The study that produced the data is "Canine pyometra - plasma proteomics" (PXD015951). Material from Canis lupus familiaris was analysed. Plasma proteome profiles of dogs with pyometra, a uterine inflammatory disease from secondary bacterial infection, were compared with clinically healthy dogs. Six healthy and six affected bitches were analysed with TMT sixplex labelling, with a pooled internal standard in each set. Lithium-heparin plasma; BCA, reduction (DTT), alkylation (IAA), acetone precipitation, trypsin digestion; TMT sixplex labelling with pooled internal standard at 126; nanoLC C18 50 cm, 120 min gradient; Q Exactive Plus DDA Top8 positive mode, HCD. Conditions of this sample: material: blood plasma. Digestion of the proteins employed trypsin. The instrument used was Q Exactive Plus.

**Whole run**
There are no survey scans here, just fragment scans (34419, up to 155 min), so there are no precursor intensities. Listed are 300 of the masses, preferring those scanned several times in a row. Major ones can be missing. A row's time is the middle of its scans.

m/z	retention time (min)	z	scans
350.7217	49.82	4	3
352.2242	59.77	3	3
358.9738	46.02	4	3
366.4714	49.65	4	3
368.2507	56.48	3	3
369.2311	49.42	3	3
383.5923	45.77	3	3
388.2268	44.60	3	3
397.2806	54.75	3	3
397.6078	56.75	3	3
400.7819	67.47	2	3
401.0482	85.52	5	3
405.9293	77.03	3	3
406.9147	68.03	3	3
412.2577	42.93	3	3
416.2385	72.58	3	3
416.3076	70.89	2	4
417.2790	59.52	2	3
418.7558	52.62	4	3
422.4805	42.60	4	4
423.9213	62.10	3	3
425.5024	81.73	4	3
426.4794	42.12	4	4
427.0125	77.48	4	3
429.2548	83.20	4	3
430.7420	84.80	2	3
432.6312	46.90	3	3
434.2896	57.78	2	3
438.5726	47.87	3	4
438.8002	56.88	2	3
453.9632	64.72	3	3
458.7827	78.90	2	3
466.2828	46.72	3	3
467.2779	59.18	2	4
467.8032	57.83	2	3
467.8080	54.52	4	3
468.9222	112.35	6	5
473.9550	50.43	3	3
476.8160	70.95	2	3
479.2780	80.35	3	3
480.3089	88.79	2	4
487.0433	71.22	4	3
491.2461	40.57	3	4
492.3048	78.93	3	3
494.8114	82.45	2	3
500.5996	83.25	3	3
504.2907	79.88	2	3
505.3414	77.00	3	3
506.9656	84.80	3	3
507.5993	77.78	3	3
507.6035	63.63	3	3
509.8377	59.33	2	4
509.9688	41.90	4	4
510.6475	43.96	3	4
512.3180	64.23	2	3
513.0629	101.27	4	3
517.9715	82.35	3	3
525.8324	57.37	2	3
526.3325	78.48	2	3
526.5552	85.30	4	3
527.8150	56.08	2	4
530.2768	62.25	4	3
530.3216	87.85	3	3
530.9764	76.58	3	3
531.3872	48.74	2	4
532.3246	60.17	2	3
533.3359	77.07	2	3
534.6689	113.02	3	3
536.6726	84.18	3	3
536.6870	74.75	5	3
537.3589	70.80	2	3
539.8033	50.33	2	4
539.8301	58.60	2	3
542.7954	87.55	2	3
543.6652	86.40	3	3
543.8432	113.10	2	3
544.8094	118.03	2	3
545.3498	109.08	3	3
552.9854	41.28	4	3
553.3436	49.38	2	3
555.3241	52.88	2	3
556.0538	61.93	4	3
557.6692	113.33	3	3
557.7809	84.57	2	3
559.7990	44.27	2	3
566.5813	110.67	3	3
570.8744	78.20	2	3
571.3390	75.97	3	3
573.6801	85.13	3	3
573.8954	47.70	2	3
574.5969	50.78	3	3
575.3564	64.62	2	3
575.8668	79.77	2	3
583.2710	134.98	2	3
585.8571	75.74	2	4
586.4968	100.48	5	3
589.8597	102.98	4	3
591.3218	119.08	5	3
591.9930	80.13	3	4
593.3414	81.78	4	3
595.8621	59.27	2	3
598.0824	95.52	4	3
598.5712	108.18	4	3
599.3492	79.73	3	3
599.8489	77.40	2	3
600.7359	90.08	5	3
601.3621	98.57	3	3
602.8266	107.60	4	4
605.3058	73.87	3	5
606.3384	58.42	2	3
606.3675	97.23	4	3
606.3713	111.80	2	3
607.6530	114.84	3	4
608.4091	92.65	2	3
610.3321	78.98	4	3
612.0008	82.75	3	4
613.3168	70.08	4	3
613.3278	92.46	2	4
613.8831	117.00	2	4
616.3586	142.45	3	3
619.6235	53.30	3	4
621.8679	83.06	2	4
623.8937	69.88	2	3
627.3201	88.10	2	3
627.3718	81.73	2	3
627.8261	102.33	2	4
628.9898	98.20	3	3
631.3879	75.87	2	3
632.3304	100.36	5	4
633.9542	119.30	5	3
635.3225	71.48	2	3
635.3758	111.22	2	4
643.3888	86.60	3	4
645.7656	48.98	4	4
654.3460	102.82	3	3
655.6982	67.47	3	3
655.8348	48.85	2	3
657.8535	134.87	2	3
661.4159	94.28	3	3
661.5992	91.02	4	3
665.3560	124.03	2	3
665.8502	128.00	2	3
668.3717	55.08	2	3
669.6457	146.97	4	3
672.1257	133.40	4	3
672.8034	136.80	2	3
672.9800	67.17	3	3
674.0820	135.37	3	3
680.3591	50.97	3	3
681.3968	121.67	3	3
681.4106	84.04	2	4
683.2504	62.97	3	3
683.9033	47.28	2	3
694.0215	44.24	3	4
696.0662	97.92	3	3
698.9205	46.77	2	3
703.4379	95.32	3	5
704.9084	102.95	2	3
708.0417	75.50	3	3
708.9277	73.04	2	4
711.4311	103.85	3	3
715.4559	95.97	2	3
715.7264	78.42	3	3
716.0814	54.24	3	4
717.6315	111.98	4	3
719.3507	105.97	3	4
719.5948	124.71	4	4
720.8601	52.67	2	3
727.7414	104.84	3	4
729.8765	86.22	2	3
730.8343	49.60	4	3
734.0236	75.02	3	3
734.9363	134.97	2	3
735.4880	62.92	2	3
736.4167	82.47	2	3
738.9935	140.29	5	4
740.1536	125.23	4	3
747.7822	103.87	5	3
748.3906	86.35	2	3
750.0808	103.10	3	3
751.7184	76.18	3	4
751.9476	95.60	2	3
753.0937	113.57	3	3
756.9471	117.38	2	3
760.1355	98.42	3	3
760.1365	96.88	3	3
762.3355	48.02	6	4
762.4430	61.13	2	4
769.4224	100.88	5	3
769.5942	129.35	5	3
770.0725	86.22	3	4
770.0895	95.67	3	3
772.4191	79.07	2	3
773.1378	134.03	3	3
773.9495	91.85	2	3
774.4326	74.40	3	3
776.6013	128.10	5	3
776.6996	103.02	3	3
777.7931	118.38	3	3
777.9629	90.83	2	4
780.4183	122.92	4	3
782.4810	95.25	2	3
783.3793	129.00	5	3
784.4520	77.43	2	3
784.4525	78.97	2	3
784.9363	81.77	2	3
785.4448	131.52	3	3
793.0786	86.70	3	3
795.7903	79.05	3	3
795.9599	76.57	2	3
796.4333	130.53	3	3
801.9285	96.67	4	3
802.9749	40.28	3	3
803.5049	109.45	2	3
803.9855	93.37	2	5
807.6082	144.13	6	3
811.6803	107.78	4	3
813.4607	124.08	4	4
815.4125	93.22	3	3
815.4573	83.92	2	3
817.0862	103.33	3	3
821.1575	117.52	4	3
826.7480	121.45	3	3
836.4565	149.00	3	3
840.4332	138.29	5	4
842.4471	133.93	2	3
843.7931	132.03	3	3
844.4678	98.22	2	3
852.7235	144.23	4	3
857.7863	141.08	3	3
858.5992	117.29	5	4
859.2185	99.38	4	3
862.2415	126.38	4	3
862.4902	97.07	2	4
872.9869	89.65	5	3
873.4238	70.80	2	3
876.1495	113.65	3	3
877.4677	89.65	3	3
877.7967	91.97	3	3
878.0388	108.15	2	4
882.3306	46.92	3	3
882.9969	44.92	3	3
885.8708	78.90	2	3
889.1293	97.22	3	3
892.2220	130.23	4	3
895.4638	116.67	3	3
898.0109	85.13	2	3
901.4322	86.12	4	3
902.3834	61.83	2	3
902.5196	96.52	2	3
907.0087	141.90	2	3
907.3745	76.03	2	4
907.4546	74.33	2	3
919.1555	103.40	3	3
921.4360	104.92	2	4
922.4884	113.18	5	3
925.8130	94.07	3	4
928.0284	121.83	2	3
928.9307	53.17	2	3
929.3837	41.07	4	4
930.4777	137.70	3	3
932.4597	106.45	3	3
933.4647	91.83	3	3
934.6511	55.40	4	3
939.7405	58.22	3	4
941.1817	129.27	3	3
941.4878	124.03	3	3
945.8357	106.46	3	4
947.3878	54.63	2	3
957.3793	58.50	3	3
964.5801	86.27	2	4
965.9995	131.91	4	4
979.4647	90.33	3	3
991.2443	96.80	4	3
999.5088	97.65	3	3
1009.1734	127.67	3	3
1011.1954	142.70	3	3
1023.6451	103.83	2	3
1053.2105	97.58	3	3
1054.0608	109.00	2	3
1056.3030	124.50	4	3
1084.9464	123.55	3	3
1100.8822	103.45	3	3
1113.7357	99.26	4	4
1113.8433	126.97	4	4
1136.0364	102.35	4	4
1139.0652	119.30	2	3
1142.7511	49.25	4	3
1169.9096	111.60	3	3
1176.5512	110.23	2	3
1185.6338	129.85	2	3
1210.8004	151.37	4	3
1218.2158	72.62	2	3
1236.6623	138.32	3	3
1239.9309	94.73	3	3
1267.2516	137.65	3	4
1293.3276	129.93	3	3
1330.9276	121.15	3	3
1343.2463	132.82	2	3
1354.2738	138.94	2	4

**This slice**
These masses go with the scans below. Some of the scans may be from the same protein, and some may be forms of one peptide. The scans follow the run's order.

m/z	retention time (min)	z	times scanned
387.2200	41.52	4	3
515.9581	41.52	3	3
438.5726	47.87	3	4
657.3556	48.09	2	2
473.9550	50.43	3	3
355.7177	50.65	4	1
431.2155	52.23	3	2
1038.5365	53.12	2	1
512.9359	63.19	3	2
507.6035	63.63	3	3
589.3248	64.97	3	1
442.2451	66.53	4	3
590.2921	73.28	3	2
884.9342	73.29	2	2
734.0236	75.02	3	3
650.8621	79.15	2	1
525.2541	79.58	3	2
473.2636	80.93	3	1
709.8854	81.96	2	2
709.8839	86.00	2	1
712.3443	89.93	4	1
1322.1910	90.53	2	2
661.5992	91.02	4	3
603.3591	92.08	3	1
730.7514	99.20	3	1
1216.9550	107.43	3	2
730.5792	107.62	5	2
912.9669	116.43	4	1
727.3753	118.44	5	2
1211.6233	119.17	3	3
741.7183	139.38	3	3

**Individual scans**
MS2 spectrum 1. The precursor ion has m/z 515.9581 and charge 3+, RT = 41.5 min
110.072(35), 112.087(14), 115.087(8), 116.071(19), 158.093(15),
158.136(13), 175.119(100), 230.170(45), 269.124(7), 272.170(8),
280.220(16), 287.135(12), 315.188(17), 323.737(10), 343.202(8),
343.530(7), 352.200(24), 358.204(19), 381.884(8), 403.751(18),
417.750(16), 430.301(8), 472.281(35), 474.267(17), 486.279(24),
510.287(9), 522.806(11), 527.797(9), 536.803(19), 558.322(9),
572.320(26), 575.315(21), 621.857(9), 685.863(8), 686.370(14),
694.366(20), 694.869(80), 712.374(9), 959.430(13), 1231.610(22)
Putative peptide: (+229.16)-K(+229.16)SC(+57.02)HTAVER
Posterior probability: 99%
Other candidates: none close
Interpreted peaks: 110.072 [imm. H], 112.087 [imm. R-NH3], 158.093 [y1-NH3], 175.119 [y1], 230.170 [whole tag], 287.135 [y2-NH3], 417.750 [b3++], 474.267 [y4], 486.279 [b4++], 510.287 [precursor-NH3+++], 527.797 [b5-H2O++], 536.803 [b5++], 572.320 [b6++], 575.315 [y5], 621.857 [b7++], 686.370 [b8++], 694.366 [y6-H2O], 712.374 [y6], 959.430 [y8]

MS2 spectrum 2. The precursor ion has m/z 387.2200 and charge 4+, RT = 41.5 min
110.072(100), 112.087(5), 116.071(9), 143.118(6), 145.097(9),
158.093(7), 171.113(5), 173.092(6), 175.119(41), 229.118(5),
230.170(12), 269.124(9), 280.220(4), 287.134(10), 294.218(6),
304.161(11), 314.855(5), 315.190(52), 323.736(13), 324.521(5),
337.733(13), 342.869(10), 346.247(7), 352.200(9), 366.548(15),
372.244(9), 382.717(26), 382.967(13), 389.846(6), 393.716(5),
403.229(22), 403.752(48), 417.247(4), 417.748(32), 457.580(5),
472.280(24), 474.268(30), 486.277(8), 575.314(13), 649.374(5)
Same neutral mass as scan 1, at another charge and at about the same time. The peaks in common include that scan's b3++, b4++, y1, y4 and y5.
Putative peptide: (+229.16)-K(+229.16)SC(+57.02)HTAVER
Posterior probability: 99%
Other candidates: none close
Interpreted peaks: 110.072 [imm. H], 112.087 [imm. R-NH3], 143.118 [internal AV-CO], 145.097 [internal TA-CO], 158.093 [y1-NH3], 171.113 [internal AV], 173.092 [internal TA], 175.119 [y1], 229.118 [internal VE], 230.170 [whole tag], 287.134 [y2-NH3], 294.218 [b1++], 304.161 [y2], 324.521 [b4+++], 337.733 [b2++], 382.717 [precursor-H2O++++], 382.967 [precursor-NH3++++], 403.229 [y3], 417.748 [b3++], 474.268 [y4], 486.277 [b4++], 575.314 [y5]

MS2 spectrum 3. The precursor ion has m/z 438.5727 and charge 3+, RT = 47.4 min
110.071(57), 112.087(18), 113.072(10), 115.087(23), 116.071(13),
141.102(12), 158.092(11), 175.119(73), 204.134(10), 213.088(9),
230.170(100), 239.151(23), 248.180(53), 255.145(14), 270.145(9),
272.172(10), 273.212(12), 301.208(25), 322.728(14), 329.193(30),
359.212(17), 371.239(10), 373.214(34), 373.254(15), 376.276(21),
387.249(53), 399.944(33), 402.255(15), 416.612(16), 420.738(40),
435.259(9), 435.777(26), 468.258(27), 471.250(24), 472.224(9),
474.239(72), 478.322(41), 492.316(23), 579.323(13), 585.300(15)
Putative peptide: (+229.16)-EDVRPDTPR
Posterior probability: 99%
Other candidates: none close
Interpreted peaks: 112.087 [imm. R-NH3], 158.092 [y1-NH3], 175.119 [y1], 230.170 [whole tag], 255.145 [y2-NH3], 272.172 [y2], 359.212 [b1], 420.738 [y7++], 468.258 [internal DVRP], 471.250 [b6++], 474.239 [b2], 585.300 [y5]

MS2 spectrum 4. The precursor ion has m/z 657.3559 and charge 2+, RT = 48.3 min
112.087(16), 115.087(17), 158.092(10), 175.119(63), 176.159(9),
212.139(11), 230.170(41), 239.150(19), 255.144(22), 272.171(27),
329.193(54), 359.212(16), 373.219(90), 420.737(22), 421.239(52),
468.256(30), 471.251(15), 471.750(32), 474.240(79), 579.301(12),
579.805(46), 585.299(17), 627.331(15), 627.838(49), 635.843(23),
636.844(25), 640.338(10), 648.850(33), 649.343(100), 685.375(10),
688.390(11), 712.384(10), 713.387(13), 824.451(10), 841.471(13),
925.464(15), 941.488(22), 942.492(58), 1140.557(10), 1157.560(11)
The same neutral mass as scan 3, in a different charge state. Shared peaks include scan 3's b1, b2, b6++, y1, y2, y5 and y7++.
Putative peptide: (+229.16)-EDVRPDTPR
Posterior probability: 99%
Other candidates: none close
Interpreted peaks: 112.087 [imm. R-NH3], 158.092 [y1-NH3], 175.119 [y1], 230.170 [whole tag], 255.144 [y2-NH3], 272.171 [y2], 359.212 [b1], 373.219 [y3], 420.737 [y7++], 468.256 [internal DVRP], 471.251 [b6++], 474.240 [b2], 585.299 [y5], 712.384 [b4-NH3], 941.488 [b6]

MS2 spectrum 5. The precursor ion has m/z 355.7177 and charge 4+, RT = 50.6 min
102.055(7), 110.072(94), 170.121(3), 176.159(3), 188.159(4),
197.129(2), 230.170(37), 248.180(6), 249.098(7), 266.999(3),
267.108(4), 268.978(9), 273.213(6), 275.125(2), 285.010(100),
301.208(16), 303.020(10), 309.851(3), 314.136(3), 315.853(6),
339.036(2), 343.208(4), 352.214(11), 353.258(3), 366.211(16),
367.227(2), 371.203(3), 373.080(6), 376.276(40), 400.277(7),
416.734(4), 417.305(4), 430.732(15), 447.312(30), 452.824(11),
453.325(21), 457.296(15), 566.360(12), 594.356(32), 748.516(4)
Putative peptide: (+229.16)-AVGHHEIAK(+229.16)
Posterior probability: 99%
Other candidates: none close
Interpreted peaks: 102.055 [imm. E], 110.072 [imm. H], 230.170 [whole tag], 249.098 [internal HE-H2O], 267.108 [internal HE], 273.213 [a1], 275.125 [internal HH], 301.208 [b1], 366.211 [b5++], 376.276 [y1], 400.277 [b2], 430.732 [b6++], 447.312 [y2], 457.296 [b3], 566.360 [a4], 594.356 [b4]

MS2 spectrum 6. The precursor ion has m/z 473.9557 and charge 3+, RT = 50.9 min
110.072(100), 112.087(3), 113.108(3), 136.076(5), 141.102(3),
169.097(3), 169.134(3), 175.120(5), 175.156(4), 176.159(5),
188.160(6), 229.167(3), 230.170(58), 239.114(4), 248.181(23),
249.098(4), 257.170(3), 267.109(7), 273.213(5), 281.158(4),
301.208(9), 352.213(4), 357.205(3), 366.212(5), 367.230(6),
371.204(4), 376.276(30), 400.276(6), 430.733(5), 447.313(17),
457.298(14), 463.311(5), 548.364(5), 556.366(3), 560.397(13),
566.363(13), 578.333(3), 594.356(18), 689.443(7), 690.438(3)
The same neutral mass as scan 5, at another charge and at about the same time. Shared peaks include scan 5's b1, b2, b3, b4, b5++, b6++, y1 and y2.
Putative peptide: (+229.16)-AVGHHEIAK(+229.16)
Posterior probability: 99%
Other candidates: none close
Interpreted peaks: 110.072 [imm. H], 230.170 [whole tag], 239.114 [internal HE-CO], 249.098 [internal HE-H2O], 267.109 [internal HE], 273.213 [a1], 301.208 [b1], 357.205 [b5-H2O++], 366.212 [b5++], 376.276 [y1], 400.276 [b2], 430.733 [b6++], 447.313 [y2], 457.298 [b3], 560.397 [y3], 566.363 [a4], 594.356 [b4], 689.443 [y4]

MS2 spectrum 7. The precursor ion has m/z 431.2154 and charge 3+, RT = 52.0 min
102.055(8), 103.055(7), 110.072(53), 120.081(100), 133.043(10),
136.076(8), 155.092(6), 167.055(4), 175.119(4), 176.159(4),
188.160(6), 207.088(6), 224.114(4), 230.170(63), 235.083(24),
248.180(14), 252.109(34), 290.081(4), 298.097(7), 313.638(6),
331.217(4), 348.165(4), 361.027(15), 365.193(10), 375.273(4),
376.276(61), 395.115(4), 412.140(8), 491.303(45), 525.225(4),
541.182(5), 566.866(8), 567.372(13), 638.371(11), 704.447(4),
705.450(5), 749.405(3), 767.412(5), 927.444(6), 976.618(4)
Putative peptide: INHC(+57.02)EFDK(+229.16)
Posterior probability: 99%
Other candidates: none close
Interpreted peaks: 102.055 [imm. E], 110.072 [imm. H], 120.081 [imm. F], 133.043 [imm. C(cam)], 224.114 [internal NH-CO], 230.170 [whole tag], 252.109 [internal NH], 290.081 [internal C(+57.02)E], 298.097 [internal HC(+57.02)], 348.165 [b3-NH3], 365.193 [b3], 376.276 [y1], 412.140 [internal NHC(+57.02)], 491.303 [y2], 525.225 [b4], 541.182 [internal NHC(+57.02)E], 638.371 [y3], 749.405 [y4-H2O], 767.412 [y4], 927.444 [y5]

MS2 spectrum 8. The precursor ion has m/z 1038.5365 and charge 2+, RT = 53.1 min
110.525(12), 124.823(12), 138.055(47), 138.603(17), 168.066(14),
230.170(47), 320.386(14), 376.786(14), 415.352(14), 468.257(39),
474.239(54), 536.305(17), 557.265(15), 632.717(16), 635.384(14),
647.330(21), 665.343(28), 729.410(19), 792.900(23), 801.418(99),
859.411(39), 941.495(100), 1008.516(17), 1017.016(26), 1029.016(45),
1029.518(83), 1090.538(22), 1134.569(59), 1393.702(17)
Putative peptide: (+229.16)-EDVRPDTPRDEC(+57.02)K(+229.16) selected as M+1
Posterior probability: 75%
Other candidates: other (25%)
Interpreted peaks: 230.170 [whole tag], 468.257 [internal DVRP], 474.239 [b2], 536.305 [y2], 647.330 [y3-H2O], 665.343 [y3], 729.410 [b4], 792.900 [y11-NH3++], 801.418 [y11++], 941.495 [b6], 1029.016 [precursor-H2O++], 1029.518 [precursor-NH3++], 1134.569 [y7], 1393.702 [b10-NH3]

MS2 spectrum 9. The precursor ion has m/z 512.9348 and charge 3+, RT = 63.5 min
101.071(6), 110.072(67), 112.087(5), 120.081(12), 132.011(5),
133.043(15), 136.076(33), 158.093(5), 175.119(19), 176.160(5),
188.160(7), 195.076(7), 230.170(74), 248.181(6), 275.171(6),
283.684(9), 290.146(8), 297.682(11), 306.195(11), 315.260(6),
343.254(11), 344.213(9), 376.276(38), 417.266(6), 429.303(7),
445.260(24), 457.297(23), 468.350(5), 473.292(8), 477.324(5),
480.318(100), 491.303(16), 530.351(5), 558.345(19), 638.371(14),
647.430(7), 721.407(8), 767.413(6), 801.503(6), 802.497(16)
Against scan 7, the neutral mass is about 245.16 Da heavier. Shared peaks include that scan's y1, y2, y3 and y4.
Putative peptide: (+229.16)-INH(+15.99)C(+57.02)EFDK(+229.16)
Posterior probability: 75%
Other candidates: other (25%)
Interpreted peaks: 110.072 [imm. H], 120.081 [imm. F], 133.043 [imm. C(cam)], 230.170 [whole tag], 315.260 [a1], 343.254 [b1], 376.276 [y1], 429.303 [a2], 457.297 [b2], 473.292 [y2-H2O], 491.303 [y2], 638.371 [y3], 767.413 [y4]

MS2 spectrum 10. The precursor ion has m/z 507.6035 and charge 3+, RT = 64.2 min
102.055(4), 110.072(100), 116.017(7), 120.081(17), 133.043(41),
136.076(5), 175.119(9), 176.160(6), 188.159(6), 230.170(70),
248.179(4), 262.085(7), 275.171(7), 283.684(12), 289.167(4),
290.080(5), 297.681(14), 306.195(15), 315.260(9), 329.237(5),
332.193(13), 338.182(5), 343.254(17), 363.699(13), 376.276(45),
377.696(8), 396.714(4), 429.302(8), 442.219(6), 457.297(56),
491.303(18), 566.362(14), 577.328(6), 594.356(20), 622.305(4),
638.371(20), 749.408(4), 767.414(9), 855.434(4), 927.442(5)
Relative to scan 7, this peptide measures about 229.16 Da heavier. Recurring here: scan 7's y1, y2, y3, y4 and y5. Shifted by that mass: scan 7's b3 to 594.356.
Putative peptide: (+229.16)-INHC(+57.02)EFDK(+229.16)
Posterior probability: 99%
Other candidates: none close
Interpreted peaks: 102.055 [imm. E], 110.072 [imm. H], 120.081 [imm. F], 133.043 [imm. C(cam)], 230.170 [whole tag], 262.085 [internal C(+57.02)E-CO], 289.167 [b3-NH3++], 290.080 [internal C(+57.02)E], 297.681 [b3++], 315.260 [a1], 343.254 [b1], 376.276 [y1], 377.696 [b4++], 429.302 [a2], 442.219 [b5++], 457.297 [b2], 491.303 [y2], 566.362 [a3], 577.328 [b3-NH3], 594.356 [b3], 638.371 [y3], 749.408 [y4-H2O], 767.414 [y4], 927.442 [y5]

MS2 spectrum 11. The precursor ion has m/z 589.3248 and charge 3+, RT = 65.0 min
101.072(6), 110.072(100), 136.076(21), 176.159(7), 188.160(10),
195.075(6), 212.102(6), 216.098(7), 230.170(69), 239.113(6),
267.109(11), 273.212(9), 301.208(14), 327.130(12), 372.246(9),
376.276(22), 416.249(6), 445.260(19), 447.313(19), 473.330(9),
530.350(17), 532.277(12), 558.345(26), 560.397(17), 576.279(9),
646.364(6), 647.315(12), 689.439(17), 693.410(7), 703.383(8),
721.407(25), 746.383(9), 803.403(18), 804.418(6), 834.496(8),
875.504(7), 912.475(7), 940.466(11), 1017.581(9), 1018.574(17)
Relative to scan 6, the neutral mass is about 346.11 Da heavier. The peaks in common include that scan's y1, y2, y3 and y4. Moved by the same mass: that scan's b1 to 647.315 (b3 here), b2 to 746.383 (b4 here), b3 to 803.403 (b5 here), b4 to 940.466 (b6 here).
Putative peptide: (+229.16)-WC(+57.02)AVGHHEIAK(+229.16)
Posterior probability: 99%
Other candidates: none close
Interpreted peaks: 110.072 [imm. H], 230.170 [whole tag], 376.276 [y1], 416.249 [b1], 447.313 [y2], 560.397 [y3], 576.279 [b2], 647.315 [b3], 689.439 [y4], 746.383 [b4], 803.403 [b5], 912.475 [a6], 940.466 [b6]

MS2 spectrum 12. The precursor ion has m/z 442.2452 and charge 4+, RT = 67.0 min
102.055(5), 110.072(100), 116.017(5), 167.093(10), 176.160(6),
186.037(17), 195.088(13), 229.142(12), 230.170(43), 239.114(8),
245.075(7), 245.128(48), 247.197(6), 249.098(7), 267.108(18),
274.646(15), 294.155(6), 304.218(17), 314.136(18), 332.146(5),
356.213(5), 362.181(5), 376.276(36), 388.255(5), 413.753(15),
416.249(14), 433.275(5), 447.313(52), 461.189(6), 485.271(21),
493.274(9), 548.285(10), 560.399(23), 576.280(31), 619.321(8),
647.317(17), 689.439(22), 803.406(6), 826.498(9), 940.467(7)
The same neutral mass as scan 11, at another charge, but 2 min later. Shared peaks include that scan's b2, b3, b5, b6, y1, y2, y3 and y4.
Putative peptide: (+229.16)-WC(+57.02)AVGHHEIAK(+229.16)
Posterior probability: 99%
Other candidates: none close
Interpreted peaks: 102.055 [imm. E], 110.072 [imm. H], 167.093 [internal GH-CO], 195.088 [internal GH], 230.170 [whole tag], 239.114 [internal HE-CO], 249.098 [internal HE-H2O], 267.108 [internal HE], 294.155 [internal VGH], 332.146 [internal GHH], 376.276 [y1], 388.255 [a1], 413.753 [y5++], 416.249 [b1], 447.313 [y2], 461.189 [internal GHHE], 548.285 [a2], 560.399 [y3], 576.280 [b2], 619.321 [a3], 647.317 [b3], 689.439 [y4], 803.406 [b5], 826.498 [y5], 940.467 [b6]

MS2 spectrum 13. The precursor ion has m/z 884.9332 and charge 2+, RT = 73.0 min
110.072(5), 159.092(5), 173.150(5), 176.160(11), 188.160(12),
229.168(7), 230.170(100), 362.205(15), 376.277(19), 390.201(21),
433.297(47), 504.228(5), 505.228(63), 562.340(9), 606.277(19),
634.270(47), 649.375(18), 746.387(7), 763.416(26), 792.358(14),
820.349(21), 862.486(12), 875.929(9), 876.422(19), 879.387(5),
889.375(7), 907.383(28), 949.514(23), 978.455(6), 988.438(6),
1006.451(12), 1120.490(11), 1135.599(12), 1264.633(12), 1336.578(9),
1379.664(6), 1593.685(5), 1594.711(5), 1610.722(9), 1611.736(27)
Putative peptide: (+229.16)-C(+57.02)DEWSVNSEGK(+229.16)
Posterior probability: 99%
Other candidates: none close
Interpreted peaks: 159.092 [imm. W], 230.170 [whole tag], 362.205 [a1], 376.277 [y1], 390.201 [b1], 433.297 [y2], 505.228 [b2], 562.340 [y3], 606.277 [a3], 634.270 [b3], 649.375 [y4], 746.387 [y5-NH3], 763.416 [y5], 792.358 [a4], 820.349 [b4], 862.486 [y6], 875.929 [precursor-H2O++], 876.422 [precursor-NH3++], 879.387 [a5], 889.375 [b5-H2O], 907.383 [b5], 949.514 [y7], 978.455 [a6], 988.438 [b6-H2O], 1006.451 [b6], 1120.490 [b7], 1135.599 [y8], 1264.633 [y9], 1336.578 [b9], 1379.664 [y10]

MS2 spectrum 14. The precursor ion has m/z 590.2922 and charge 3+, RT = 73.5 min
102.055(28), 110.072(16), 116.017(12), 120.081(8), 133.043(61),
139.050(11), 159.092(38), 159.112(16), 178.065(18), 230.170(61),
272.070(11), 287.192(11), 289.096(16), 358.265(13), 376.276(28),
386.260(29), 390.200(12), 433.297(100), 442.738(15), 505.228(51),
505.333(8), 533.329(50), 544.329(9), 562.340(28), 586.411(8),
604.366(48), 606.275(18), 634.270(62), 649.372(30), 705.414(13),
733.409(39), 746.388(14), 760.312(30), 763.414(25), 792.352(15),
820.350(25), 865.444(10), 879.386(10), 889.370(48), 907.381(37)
The same neutral mass as scan 13, in a different charge state. Recurring here: scan 13's b3, b4, b5, y1, y2, y3, y4 and y5.
Putative peptide: (+229.16)-C(+57.02)DEWSVNSEGK(+229.16)
Posterior probability: 99%
Other candidates: none close
Interpreted peaks: 102.055 [imm. E], 133.043 [imm. C(cam)], 159.092 [imm. W], 230.170 [whole tag], 358.265 [y1-H2O], 376.276 [y1], 390.200 [b1], 433.297 [y2], 505.228 [b2], 544.329 [y3-H2O], 562.340 [y3], 606.275 [a3], 634.270 [b3], 649.372 [y4], 746.388 [y5-NH3], 763.414 [y5], 792.352 [a4], 820.350 [b4], 879.386 [a5], 889.370 [b5-H2O], 907.381 [b5]

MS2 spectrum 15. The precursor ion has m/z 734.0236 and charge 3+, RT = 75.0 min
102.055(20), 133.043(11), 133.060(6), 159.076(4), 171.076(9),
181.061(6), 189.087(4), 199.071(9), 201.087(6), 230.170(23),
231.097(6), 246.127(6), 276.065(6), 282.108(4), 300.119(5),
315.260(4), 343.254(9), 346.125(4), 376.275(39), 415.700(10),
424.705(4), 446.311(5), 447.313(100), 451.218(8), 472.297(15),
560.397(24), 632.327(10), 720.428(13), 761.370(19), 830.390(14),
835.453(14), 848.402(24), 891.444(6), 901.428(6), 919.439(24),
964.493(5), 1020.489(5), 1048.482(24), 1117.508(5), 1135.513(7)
Putative peptide: (+229.16)-IEC(+57.02)ESAESTEDC(+57.02)IAK(+229.16)
Posterior probability: 99%
Other candidates: none close
Interpreted peaks: 102.055 [imm. E], 133.043 [imm. C(cam)], 159.076 [internal SA], 171.076 [internal ST-H2O], 189.087 [internal ST], 201.087 [internal AE], 230.170 [whole tag], 231.097 [internal TE], 276.065 [internal DC(+57.02)], 315.260 [a1], 343.254 [b1], 346.125 [internal TED], 376.275 [y1], 447.313 [y2], 472.297 [b2], 560.397 [y3], 632.327 [b3], 720.428 [y4], 761.370 [b4], 830.390 [b5-H2O], 835.453 [y5], 848.402 [b5], 891.444 [a6], 901.428 [b6-H2O], 919.439 [b6], 964.493 [y6], 1020.489 [a7], 1048.482 [b7], 1117.508 [b8-H2O], 1135.513 [b8]

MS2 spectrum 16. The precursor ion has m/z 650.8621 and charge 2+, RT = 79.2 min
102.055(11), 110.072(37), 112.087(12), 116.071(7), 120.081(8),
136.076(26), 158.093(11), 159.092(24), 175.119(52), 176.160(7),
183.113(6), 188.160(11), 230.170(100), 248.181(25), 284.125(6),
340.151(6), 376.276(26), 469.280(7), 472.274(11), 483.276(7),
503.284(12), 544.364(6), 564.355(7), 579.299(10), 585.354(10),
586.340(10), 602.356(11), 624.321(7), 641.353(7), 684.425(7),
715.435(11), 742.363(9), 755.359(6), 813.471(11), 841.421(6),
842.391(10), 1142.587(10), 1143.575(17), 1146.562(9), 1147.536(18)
Putative peptide: (+229.16)-GYEYVTALR
Posterior probability: 98%
Other candidates: none close
Interpreted peaks: 102.055 [imm. E], 112.087 [imm. R-NH3], 136.076 [imm. Y], 158.093 [y1-NH3], 175.119 [y1], 230.170 [whole tag], 579.299 [b3], 742.363 [b4], 841.421 [b5]

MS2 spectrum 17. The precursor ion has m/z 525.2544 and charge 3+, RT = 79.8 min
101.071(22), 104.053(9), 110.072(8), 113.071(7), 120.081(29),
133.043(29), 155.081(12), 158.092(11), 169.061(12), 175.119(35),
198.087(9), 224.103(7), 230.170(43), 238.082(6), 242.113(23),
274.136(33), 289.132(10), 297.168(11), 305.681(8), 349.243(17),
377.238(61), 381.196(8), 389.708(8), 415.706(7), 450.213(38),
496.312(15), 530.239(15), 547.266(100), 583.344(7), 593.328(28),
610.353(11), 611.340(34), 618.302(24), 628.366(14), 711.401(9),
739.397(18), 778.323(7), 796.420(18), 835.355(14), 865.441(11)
Putative peptide: (+229.16)-FFSQGC(+57.02)APGSMR
Posterior probability: 99%
Other candidates: none close
Interpreted peaks: 101.071 [imm. Q], 104.053 [imm. M], 120.081 [imm. F], 133.043 [imm. C(cam)], 155.081 [internal PG], 158.092 [y1-NH3], 175.119 [y1], 224.103 [internal PGS-H2O], 230.170 [whole tag], 242.113 [internal PGS], 274.136 [y5++], 289.132 [y2-NH3], 349.243 [a1], 377.238 [b1], 450.213 [y4], 496.312 [a2], 530.239 [y5-NH3], 547.266 [y5], 583.344 [a3], 593.328 [b3-H2O], 611.340 [b3], 618.302 [y6], 711.401 [a4], 739.397 [b4], 796.420 [b5], 835.355 [y8]

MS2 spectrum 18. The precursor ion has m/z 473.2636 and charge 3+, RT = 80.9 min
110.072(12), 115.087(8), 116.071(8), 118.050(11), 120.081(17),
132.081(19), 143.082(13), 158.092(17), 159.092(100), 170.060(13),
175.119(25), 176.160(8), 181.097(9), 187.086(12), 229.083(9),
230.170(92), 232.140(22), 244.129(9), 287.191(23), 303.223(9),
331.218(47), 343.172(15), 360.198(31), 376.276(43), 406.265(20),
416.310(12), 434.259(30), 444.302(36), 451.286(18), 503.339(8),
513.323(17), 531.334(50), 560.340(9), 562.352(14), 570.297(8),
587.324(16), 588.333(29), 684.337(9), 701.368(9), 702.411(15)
Putative peptide: (+229.16)-TISWNNLQGR
Posterior probability: 99%
Other candidates: none close
Interpreted peaks: 158.092 [y1-NH3], 159.092 [imm. W], 175.119 [y1], 230.170 [whole tag], 232.140 [y2], 303.223 [a1], 331.218 [b1], 343.172 [y3-NH3], 360.198 [y3], 416.310 [a2], 444.302 [b2], 503.339 [a3], 513.323 [b3-H2O], 531.334 [b3], 570.297 [y5-NH3], 587.324 [y5], 684.337 [y6-NH3], 701.368 [y6]

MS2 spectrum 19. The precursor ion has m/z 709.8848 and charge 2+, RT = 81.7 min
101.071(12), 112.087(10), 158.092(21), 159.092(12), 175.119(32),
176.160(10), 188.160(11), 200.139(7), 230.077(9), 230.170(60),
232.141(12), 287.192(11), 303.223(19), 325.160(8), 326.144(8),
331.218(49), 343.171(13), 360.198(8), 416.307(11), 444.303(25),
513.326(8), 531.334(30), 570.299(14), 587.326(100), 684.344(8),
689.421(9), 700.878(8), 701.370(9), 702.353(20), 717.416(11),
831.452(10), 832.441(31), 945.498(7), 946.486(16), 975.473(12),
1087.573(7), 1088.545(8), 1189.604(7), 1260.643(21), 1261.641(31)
Relative to scan 18, the neutral mass is about 0.99 Da heavier. Recurring here: scan 18's b1, b2, b3, y1, y2, y3 and y5. Shifted by that mass: that scan's y6 to 702.353.
Putative peptide: (+229.16)-TISWN(+0.98)NLQGR
Posterior probability: 99%
Other candidates: none close
Interpreted peaks: 101.071 [imm. Q], 112.087 [imm. R-NH3], 158.092 [y1-NH3], 159.092 [imm. W], 175.119 [y1], 230.077 [internal N(+0.98)N], 230.170 [whole tag], 232.141 [y2], 303.223 [a1], 331.218 [b1], 343.171 [y3-NH3], 360.198 [y3], 416.307 [a2], 444.303 [b2], 513.326 [b3-H2O], 531.334 [b3], 570.299 [y5-NH3], 587.326 [y5], 689.421 [a4], 700.878 [precursor-H2O++], 701.370 [precursor-NH3++], 702.353 [y6], 717.416 [b4], 832.441 [b5], 946.486 [b6], 975.473 [y8], 1088.545 [y9]

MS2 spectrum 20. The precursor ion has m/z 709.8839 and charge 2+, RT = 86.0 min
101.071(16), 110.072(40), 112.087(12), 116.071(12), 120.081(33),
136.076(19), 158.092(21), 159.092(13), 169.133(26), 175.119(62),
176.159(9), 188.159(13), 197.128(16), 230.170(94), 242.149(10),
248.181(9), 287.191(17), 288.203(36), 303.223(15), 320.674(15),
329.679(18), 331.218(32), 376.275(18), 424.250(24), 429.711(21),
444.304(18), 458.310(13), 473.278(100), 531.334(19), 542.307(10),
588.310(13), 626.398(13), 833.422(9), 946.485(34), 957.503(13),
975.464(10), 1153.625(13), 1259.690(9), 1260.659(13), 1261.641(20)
Same precursor as scan 19, but 4 min later. A modification may sit on another residue here, which would move the fragments between the two sites. Recurring here: scan 19's b1, b2, b3, b6, y1 and y8.
Putative peptide: (+229.16)-TISWNN(+0.98)LQGR
Posterior probability: 98%
Other candidates: none close
Interpreted peaks: 101.071 [imm. Q], 112.087 [imm. R-NH3], 158.092 [y1-NH3], 159.092 [imm. W], 175.119 [y1], 230.170 [whole tag], 303.223 [a1], 331.218 [b1], 444.304 [b2], 473.278 [y4], 531.334 [b3], 588.310 [y5], 946.485 [b6], 975.464 [y8]

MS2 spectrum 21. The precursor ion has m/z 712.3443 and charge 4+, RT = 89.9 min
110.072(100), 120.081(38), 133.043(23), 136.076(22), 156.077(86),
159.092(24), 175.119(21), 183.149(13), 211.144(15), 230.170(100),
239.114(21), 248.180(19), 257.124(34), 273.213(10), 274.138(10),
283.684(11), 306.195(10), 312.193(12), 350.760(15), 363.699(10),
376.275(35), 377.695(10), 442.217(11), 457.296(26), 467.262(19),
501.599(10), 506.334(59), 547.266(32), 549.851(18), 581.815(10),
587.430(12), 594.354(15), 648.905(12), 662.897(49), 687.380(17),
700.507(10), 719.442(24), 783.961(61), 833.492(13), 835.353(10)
Compared with scan 17, this peptide measures about 1272.61 Da heavier. The peaks in common include that scan's y1, y5, y5++ and y8.
Putative peptide: (+229.16)-INHC(+57.02)EFDK(+229.16)FFSQGC(+57.02)APGSMR
Posterior probability: 90%
Other candidates: none close
Interpreted peaks: 110.072 [imm. H], 120.081 [imm. F], 133.043 [imm. C(cam)], 175.119 [y1], 230.170 [whole tag], 274.138 [y5++], 377.695 [b4++], 442.217 [b5++], 457.296 [b2], 501.599 [b8+++], 547.266 [y5], 594.354 [b3], 835.353 [y8]

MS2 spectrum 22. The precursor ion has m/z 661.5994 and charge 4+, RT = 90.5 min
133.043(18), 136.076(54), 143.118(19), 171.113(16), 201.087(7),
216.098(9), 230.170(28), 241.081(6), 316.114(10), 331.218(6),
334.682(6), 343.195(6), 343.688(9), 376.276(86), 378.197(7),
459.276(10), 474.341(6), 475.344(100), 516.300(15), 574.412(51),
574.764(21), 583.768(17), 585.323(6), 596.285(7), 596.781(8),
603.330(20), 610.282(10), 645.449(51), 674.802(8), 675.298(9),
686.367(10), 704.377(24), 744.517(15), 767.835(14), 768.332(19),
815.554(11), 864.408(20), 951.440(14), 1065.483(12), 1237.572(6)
Putative peptide: (+229.16)-TQGSTC(+57.02)SNTAEEGYLAVAVVK(+229.16)
Posterior probability: 99%
Other candidates: none close
Interpreted peaks: 133.043 [imm. C(cam)], 136.076 [imm. Y], 143.118 [internal AV-CO], 171.113 [internal AV], 201.087 [internal AE], 216.098 [internal NT], 230.170 [whole tag], 316.114 [internal EEG], 331.218 [b1], 376.276 [y1], 459.276 [b2], 475.344 [y2], 516.300 [b3], 574.412 [y3], 585.323 [b4-H2O], 603.330 [b4], 645.449 [y4], 686.367 [b5-H2O], 704.377 [b5], 744.517 [y5], 815.554 [y6], 864.408 [b6], 951.440 [b7], 1065.483 [b8], 1237.572 [b10]

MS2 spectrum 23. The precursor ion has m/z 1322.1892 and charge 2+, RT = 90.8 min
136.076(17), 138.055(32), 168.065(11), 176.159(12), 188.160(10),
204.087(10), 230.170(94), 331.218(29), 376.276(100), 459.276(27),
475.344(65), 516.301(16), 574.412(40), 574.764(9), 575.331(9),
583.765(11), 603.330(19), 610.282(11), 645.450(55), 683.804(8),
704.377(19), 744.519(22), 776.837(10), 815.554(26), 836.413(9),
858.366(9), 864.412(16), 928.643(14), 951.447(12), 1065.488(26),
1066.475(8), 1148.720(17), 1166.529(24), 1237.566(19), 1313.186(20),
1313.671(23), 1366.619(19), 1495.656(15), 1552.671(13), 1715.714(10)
The same neutral mass as scan 22, in a different charge state and at about the same time. The peaks in common include that scan's b8, b10, y1, y2, y3, y4, y5 and y6.
Putative peptide: (+229.16)-TQGSTC(+57.02)SNTAEEGYLAVAVVK(+229.16)
Posterior probability: 99%
Other candidates: none close
Interpreted peaks: 136.076 [imm. Y], 230.170 [whole tag], 331.218 [b1], 376.276 [y1], 459.276 [b2], 475.344 [y2], 516.301 [b3], 574.412 [y3], 575.331 [a4], 603.330 [b4], 645.450 [y4], 704.377 [b5], 744.519 [y5], 815.554 [y6], 836.413 [a6], 864.412 [b6], 928.643 [y7], 951.447 [b7], 1065.488 [b8], 1148.720 [y9], 1166.529 [b9], 1237.566 [b10], 1313.186 [precursor-H2O++], 1313.671 [precursor-NH3++], 1366.619 [b11], 1495.656 [b12], 1552.671 [b13]

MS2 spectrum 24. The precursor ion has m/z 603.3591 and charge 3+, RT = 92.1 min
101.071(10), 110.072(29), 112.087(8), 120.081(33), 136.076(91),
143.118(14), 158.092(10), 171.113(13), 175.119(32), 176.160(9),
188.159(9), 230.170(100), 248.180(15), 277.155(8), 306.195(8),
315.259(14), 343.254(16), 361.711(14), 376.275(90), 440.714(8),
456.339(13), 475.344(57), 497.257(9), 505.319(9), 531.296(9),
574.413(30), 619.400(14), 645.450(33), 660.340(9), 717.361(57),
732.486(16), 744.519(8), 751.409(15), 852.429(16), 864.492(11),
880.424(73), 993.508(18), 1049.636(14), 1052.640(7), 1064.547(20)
Against scan 23, this peptide measures about 835.31 Da lighter. Shared peaks include scan 23's y1, y2, y3, y4 and y5. Moved by the same mass: scan 23's b12 to 660.340 (b4 here), b13 to 717.361 (b5 here).
Putative peptide: (+229.16)-TAEEGYLAVAVVK(+229.16)
Posterior probability: 99%
Other candidates: none close
Interpreted peaks: 136.076 [imm. Y], 143.118 [internal AV-CO], 171.113 [internal AV], 230.170 [whole tag], 277.155 [internal YL], 376.275 [y1], 475.344 [y2], 531.296 [b3], 574.413 [y3], 645.450 [y4], 660.340 [b4], 717.361 [b5], 744.519 [y5], 852.429 [a6], 880.424 [b6], 993.508 [b7], 1064.547 [b8]

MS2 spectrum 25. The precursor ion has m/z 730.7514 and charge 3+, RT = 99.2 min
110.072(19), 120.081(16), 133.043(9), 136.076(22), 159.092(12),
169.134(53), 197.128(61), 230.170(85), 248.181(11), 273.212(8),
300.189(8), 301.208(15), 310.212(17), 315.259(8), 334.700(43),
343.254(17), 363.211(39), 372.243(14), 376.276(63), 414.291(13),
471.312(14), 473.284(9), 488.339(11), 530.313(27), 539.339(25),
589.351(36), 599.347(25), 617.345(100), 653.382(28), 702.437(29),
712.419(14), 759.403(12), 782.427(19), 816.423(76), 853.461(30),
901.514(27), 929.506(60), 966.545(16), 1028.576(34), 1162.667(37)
Putative peptide: (+229.16)-IAGQC(+57.02)GLVPVLAENYK(+229.16)
Posterior probability: 99%
Other candidates: none close
Interpreted peaks: 133.043 [imm. C(cam)], 136.076 [imm. Y], 169.134 [internal VP-CO], 197.128 [internal VP], 230.170 [whole tag], 310.212 [internal LVP], 315.259 [a1], 343.254 [b1], 376.276 [y1], 414.291 [b2], 471.312 [b3], 539.339 [y2], 653.382 [y3], 759.403 [b5], 782.427 [y4], 816.423 [b6], 853.461 [y5], 901.514 [a7], 929.506 [b7], 966.545 [y6], 1028.576 [b8], 1162.667 [y8]

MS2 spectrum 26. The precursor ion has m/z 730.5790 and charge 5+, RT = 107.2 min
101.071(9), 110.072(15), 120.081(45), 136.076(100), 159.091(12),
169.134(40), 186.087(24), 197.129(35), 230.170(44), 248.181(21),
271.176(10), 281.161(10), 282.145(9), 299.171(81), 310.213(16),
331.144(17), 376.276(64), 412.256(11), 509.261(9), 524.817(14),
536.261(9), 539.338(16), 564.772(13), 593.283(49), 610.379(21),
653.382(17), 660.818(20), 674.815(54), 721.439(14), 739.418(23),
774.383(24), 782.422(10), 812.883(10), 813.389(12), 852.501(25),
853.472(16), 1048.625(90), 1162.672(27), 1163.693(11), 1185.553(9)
Relative to scan 25, the neutral mass is about 1458.63 Da heavier. Recurring here: scan 25's y1, y2, y3, y4, y5 and y8.
Putative peptide: (+229.16)-GEADAM(+15.99)SLDGGYIYIAGQC(+57.02)GLVPVLAENYK(+229.16)
Posterior probability: 60%
Other candidates: other (40%)
Interpreted peaks: 101.071 [imm. Q], 136.076 [imm. Y], 230.170 [whole tag], 310.213 [internal LVP], 331.144 [internal C(+57.02)GL], 376.276 [y1], 539.338 [y2], 653.382 [y3], 782.422 [y4], 853.472 [y5], 1162.672 [y8], 1185.553 [b11-CH4SO]

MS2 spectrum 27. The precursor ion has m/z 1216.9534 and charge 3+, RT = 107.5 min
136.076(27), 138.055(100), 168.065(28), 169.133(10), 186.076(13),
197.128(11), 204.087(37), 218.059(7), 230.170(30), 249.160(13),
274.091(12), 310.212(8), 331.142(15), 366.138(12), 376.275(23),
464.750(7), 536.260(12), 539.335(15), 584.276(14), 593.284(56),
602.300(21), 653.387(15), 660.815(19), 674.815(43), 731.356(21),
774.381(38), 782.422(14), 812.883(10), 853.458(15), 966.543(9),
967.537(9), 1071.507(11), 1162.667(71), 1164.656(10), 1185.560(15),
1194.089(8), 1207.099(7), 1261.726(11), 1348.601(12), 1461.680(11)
Relative to scan 25, the neutral mass is about 1458.61 Da heavier. Shared peaks include that scan's y1, y2, y3, y4, y5, y6 and y8.
Putative peptide: (+229.16)-GEADAM(+15.99)SLDGGYIYIAGQC(+57.02)GLVPVLAENYK(+229.16)
Posterior probability: 90%
Other candidates: none close
Interpreted peaks: 136.076 [imm. Y], 230.170 [whole tag], 310.212 [internal LVP], 331.142 [internal C(+57.02)GL], 376.275 [y1], 539.335 [y2], 602.300 [b4], 653.387 [y3], 782.422 [y4], 853.458 [y5], 966.543 [y6], 1071.507 [b9-CH4SO], 1162.667 [y8], 1185.560 [b11-CH4SO], 1261.726 [y9]

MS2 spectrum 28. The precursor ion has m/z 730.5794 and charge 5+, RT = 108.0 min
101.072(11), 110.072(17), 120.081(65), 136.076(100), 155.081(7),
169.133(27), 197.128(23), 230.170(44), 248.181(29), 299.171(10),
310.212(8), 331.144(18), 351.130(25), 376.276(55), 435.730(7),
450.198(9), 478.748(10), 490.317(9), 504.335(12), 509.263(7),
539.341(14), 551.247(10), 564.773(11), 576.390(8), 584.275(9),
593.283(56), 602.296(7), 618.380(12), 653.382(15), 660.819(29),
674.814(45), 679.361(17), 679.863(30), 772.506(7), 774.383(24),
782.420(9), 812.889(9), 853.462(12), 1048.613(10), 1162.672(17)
Same neutral mass as scan 27, at another charge. Recurring here: that scan's b4, y1, y2, y3, y4, y5 and y8.
Putative peptide: (+229.16)-GEADAM(+15.99)SLDGGYIYIAGQC(+57.02)GLVPVLAENYK(+229.16)
Posterior probability: 60%
Other candidates: other (40%)
Interpreted peaks: 101.072 [imm. Q], 136.076 [imm. Y], 230.170 [whole tag], 310.212 [internal LVP], 331.144 [internal C(+57.02)GL], 376.276 [y1], 539.341 [y2], 602.296 [b4], 653.382 [y3], 782.420 [y4], 853.462 [y5], 1162.672 [y8]

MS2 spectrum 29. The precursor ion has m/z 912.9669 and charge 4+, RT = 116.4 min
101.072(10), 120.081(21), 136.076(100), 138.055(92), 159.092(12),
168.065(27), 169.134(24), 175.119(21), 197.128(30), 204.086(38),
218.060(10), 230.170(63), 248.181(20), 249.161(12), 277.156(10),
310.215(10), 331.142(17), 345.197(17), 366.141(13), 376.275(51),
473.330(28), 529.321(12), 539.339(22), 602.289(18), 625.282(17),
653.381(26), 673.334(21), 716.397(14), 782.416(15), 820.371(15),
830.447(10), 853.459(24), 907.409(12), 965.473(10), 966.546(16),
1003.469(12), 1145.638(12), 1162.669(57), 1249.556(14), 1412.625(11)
The same neutral mass as scan 27, at another charge, but 9 min later. Shared peaks include that scan's y1, y2, y3, y5, y6 and y8.
Putative peptide: (+229.16)-GEADAM(+15.99)SLDGGYIYIAGQC(+57.02)GLVPVLAENYK(+229.16)
Posterior probability: 90%
Other candidates: none close
Interpreted peaks: 101.072 [imm. Q], 136.076 [imm. Y], 169.134 [internal VP-CO], 197.128 [internal VP], 218.060 [internal C(+57.02)G], 230.170 [whole tag], 249.161 [internal YI-CO], 277.156 [internal YI], 310.215 [internal LVP], 331.142 [internal C(+57.02)GL], 376.275 [y1], 539.339 [y2], 653.381 [y3], 673.334 [b5], 820.371 [b6], 853.459 [y5], 907.409 [b7], 966.546 [y6], 1145.638 [y8-NH3], 1162.669 [y8], 1249.556 [b11], 1412.625 [b12]

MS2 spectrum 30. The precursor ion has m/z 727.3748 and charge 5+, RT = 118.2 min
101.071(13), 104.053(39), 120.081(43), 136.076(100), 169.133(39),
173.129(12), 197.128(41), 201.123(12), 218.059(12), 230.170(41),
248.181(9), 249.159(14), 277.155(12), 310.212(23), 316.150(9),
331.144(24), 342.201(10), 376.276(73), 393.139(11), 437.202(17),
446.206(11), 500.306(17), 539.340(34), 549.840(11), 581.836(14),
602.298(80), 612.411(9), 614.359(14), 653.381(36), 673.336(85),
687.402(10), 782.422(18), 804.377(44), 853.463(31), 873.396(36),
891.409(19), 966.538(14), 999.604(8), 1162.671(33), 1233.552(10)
Relative to scan 27, this peptide measures about 16.00 Da lighter. Recurring here: that scan's b4, y1, y2, y3, y4, y5, y6 and y8.
Putative peptide: (+229.16)-GEADAMSLDGGYIYIAGQC(+57.02)GLVPVLAENYK(+229.16)
Posterior probability: 90%
Other candidates: none close
Interpreted peaks: 101.071 [imm. Q], 104.053 [imm. M], 136.076 [imm. Y], 169.133 [internal VP-CO], 173.129 [internal SL-CO], 197.128 [internal VP], 201.123 [internal SL], 218.059 [internal C(+57.02)G], 230.170 [whole tag], 249.159 [internal YI-CO], 277.155 [internal YI], 310.212 [internal LVP], 316.150 [internal SLD], 331.144 [internal C(+57.02)GL], 376.276 [y1], 393.139 [internal DGGY], 539.340 [y2], 581.836 [y8++], 602.298 [b4], 653.381 [y3], 673.336 [b5], 782.422 [y4], 804.377 [b6], 853.463 [y5], 873.396 [b7-H2O], 891.409 [b7], 966.538 [y6], 1162.671 [y8], 1233.552 [b11]

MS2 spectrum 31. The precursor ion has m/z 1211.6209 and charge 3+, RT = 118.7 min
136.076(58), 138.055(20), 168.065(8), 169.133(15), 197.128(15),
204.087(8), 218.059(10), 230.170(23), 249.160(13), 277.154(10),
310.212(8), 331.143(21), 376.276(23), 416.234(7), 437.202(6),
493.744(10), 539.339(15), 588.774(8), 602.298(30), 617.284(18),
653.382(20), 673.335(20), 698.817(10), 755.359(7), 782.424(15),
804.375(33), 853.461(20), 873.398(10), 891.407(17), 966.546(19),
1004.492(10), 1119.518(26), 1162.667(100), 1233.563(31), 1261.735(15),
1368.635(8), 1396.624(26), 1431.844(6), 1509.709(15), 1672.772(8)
Same neutral mass as scan 30, at another charge and at about the same time. Recurring here: scan 30's b11, y1, y2, y3, y4, y5, y6 and y8.
Putative peptide: (+229.16)-GEADAMSLDGGYIYIAGQC(+57.02)GLVPVLAENYK(+229.16)
Posterior probability: 99%
Other candidates: none close
Interpreted peaks: 136.076 [imm. Y], 169.133 [internal VP-CO], 197.128 [internal VP], 218.059 [internal C(+57.02)G], 230.170 [whole tag], 249.160 [internal YI-CO], 277.154 [internal YI], 310.212 [internal LVP], 331.143 [internal C(+57.02)GL], 376.276 [y1], 416.234 [b2], 539.339 [y2], 602.298 [b4], 653.382 [y3], 673.335 [b5], 782.424 [y4], 804.375 [b6], 853.461 [y5], 873.398 [b7-H2O], 891.407 [b7], 966.546 [y6], 1004.492 [b8], 1119.518 [b9], 1162.667 [y8], 1233.563 [b11], 1261.735 [y9], 1368.635 [a12], 1396.624 [b12], 1431.844 [y11], 1509.709 [b13], 1672.772 [b14]

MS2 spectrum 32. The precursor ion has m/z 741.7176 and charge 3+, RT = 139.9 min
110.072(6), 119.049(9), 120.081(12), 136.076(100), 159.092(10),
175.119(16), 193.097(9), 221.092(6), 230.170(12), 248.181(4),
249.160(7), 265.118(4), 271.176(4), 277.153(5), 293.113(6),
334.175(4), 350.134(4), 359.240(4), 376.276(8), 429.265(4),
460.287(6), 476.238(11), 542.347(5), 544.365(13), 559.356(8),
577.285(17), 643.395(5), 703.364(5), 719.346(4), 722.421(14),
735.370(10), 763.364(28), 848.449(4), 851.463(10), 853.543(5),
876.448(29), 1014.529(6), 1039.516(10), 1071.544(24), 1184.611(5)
Putative peptide: (+229.16)-MDTWLYLGYEYVTALR
Posterior probability: 99%
Other candidates: none close
Interpreted peaks: 136.076 [imm. Y], 159.092 [imm. W], 175.119 [y1], 193.097 [internal GY-CO], 221.092 [internal GY], 230.170 [whole tag], 249.160 [internal LY-CO], 265.118 [internal YE-CO], 271.176 [y2-NH3], 277.153 [internal LY], 293.113 [internal YE], 334.175 [internal YLG], 350.134 [internal GYE], 359.240 [y3], 460.287 [y4], 476.238 [b2], 559.356 [y5], 577.285 [b3], 722.421 [y6], 735.370 [a4], 763.364 [b4], 848.449 [a5], 851.463 [y7], 876.448 [b5], 1014.529 [y8], 1039.516 [b6], 1071.544 [y9]

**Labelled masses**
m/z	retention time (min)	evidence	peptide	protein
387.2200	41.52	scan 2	(+229.16)-K(+229.16)SC(+57.02)HTAVER	INHCA
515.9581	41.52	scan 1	(+229.16)-K(+229.16)SC(+57.02)HTAVER	INHCA
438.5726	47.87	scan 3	(+229.16)-EDVRPDTPR	INHCA
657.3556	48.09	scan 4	(+229.16)-EDVRPDTPR	INHCA
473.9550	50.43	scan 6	(+229.16)-AVGHHEIAK(+229.16)	INHCA
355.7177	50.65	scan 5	(+229.16)-AVGHHEIAK(+229.16)	INHCA
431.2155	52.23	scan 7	INHC(+57.02)EFDK(+229.16)	INHCA
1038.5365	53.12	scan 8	(+229.16)-EDVRPDTPRDEC(+57.02)K(+229.16) selected as M+1 (uncertain)	INHCA, if the peptide is right
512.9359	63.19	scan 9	(+229.16)-INH(+15.99)C(+57.02)EFDK(+229.16) (uncertain)	INHCA, if the peptide is right
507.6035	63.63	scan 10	(+229.16)-INHC(+57.02)EFDK(+229.16)	INHCA
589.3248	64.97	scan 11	(+229.16)-WC(+57.02)AVGHHEIAK(+229.16)	INHCA
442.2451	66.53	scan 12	(+229.16)-WC(+57.02)AVGHHEIAK(+229.16)	INHCA
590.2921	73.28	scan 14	(+229.16)-C(+57.02)DEWSVNSEGK(+229.16)	INHCA
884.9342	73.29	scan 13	(+229.16)-C(+57.02)DEWSVNSEGK(+229.16)	INHCA
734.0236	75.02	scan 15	(+229.16)-IEC(+57.02)ESAESTEDC(+57.02)IAK(+229.16)	INHCA
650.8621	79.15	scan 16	(+229.16)-GYEYVTALR	INHCA
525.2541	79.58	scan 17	(+229.16)-FFSQGC(+57.02)APGSMR	INHCA
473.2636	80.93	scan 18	(+229.16)-TISWNNLQGR	INHCA
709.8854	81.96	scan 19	(+229.16)-TISWN(+0.98)NLQGR	INHCA
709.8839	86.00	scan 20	(+229.16)-TISWNN(+0.98)LQGR	INHCA
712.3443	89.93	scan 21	(+229.16)-INHC(+57.02)EFDK(+229.16)FFSQGC(+57.02)APGSMR	INHCA
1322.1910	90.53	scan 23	(+229.16)-TQGSTC(+57.02)SNTAEEGYLAVAVVK(+229.16)	INHCA
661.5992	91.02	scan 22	(+229.16)-TQGSTC(+57.02)SNTAEEGYLAVAVVK(+229.16)	INHCA
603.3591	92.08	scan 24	(+229.16)-TAEEGYLAVAVVK(+229.16)	INHCA
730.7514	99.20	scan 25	(+229.16)-IAGQC(+57.02)GLVPVLAENYK(+229.16)	INHCA
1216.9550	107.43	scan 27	(+229.16)-GEADAM(+15.99)SLDGGYIYIAGQC(+57.02)GLVPVLAENYK(+229.16)	INHCA
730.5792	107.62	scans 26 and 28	(+229.16)-GEADAM(+15.99)SLDGGYIYIAGQC(+57.02)GLVPVLAENYK(+229.16) (uncertain)	INHCA, if the peptide is right
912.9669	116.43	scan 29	(+229.16)-GEADAM(+15.99)SLDGGYIYIAGQC(+57.02)GLVPVLAENYK(+229.16)	INHCA
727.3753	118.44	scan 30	(+229.16)-GEADAMSLDGGYIYIAGQC(+57.02)GLVPVLAENYK(+229.16)	INHCA
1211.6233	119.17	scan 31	(+229.16)-GEADAMSLDGGYIYIAGQC(+57.02)GLVPVLAENYK(+229.16)	INHCA
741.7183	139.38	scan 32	(+229.16)-MDTWLYLGYEYVTALR	INHCA

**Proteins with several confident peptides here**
- Scans 1, 2, 3, 4, 5, 6, 7, 10, 11, 12, 13, 14, 15, 16, 17, 18, 19, 20, 21, 22, 23, 24, 25, 27, 29, 30, 31 and 32: 16 peptides of Serotransferrin (INHCA, A0A8C0TKF4). These scans cover residues 382-397, 401-409, 417-453, 457-507, 512-530 and 545-564 of its 756 residues. Scans 8, 9, 26 and 28 may belong here too.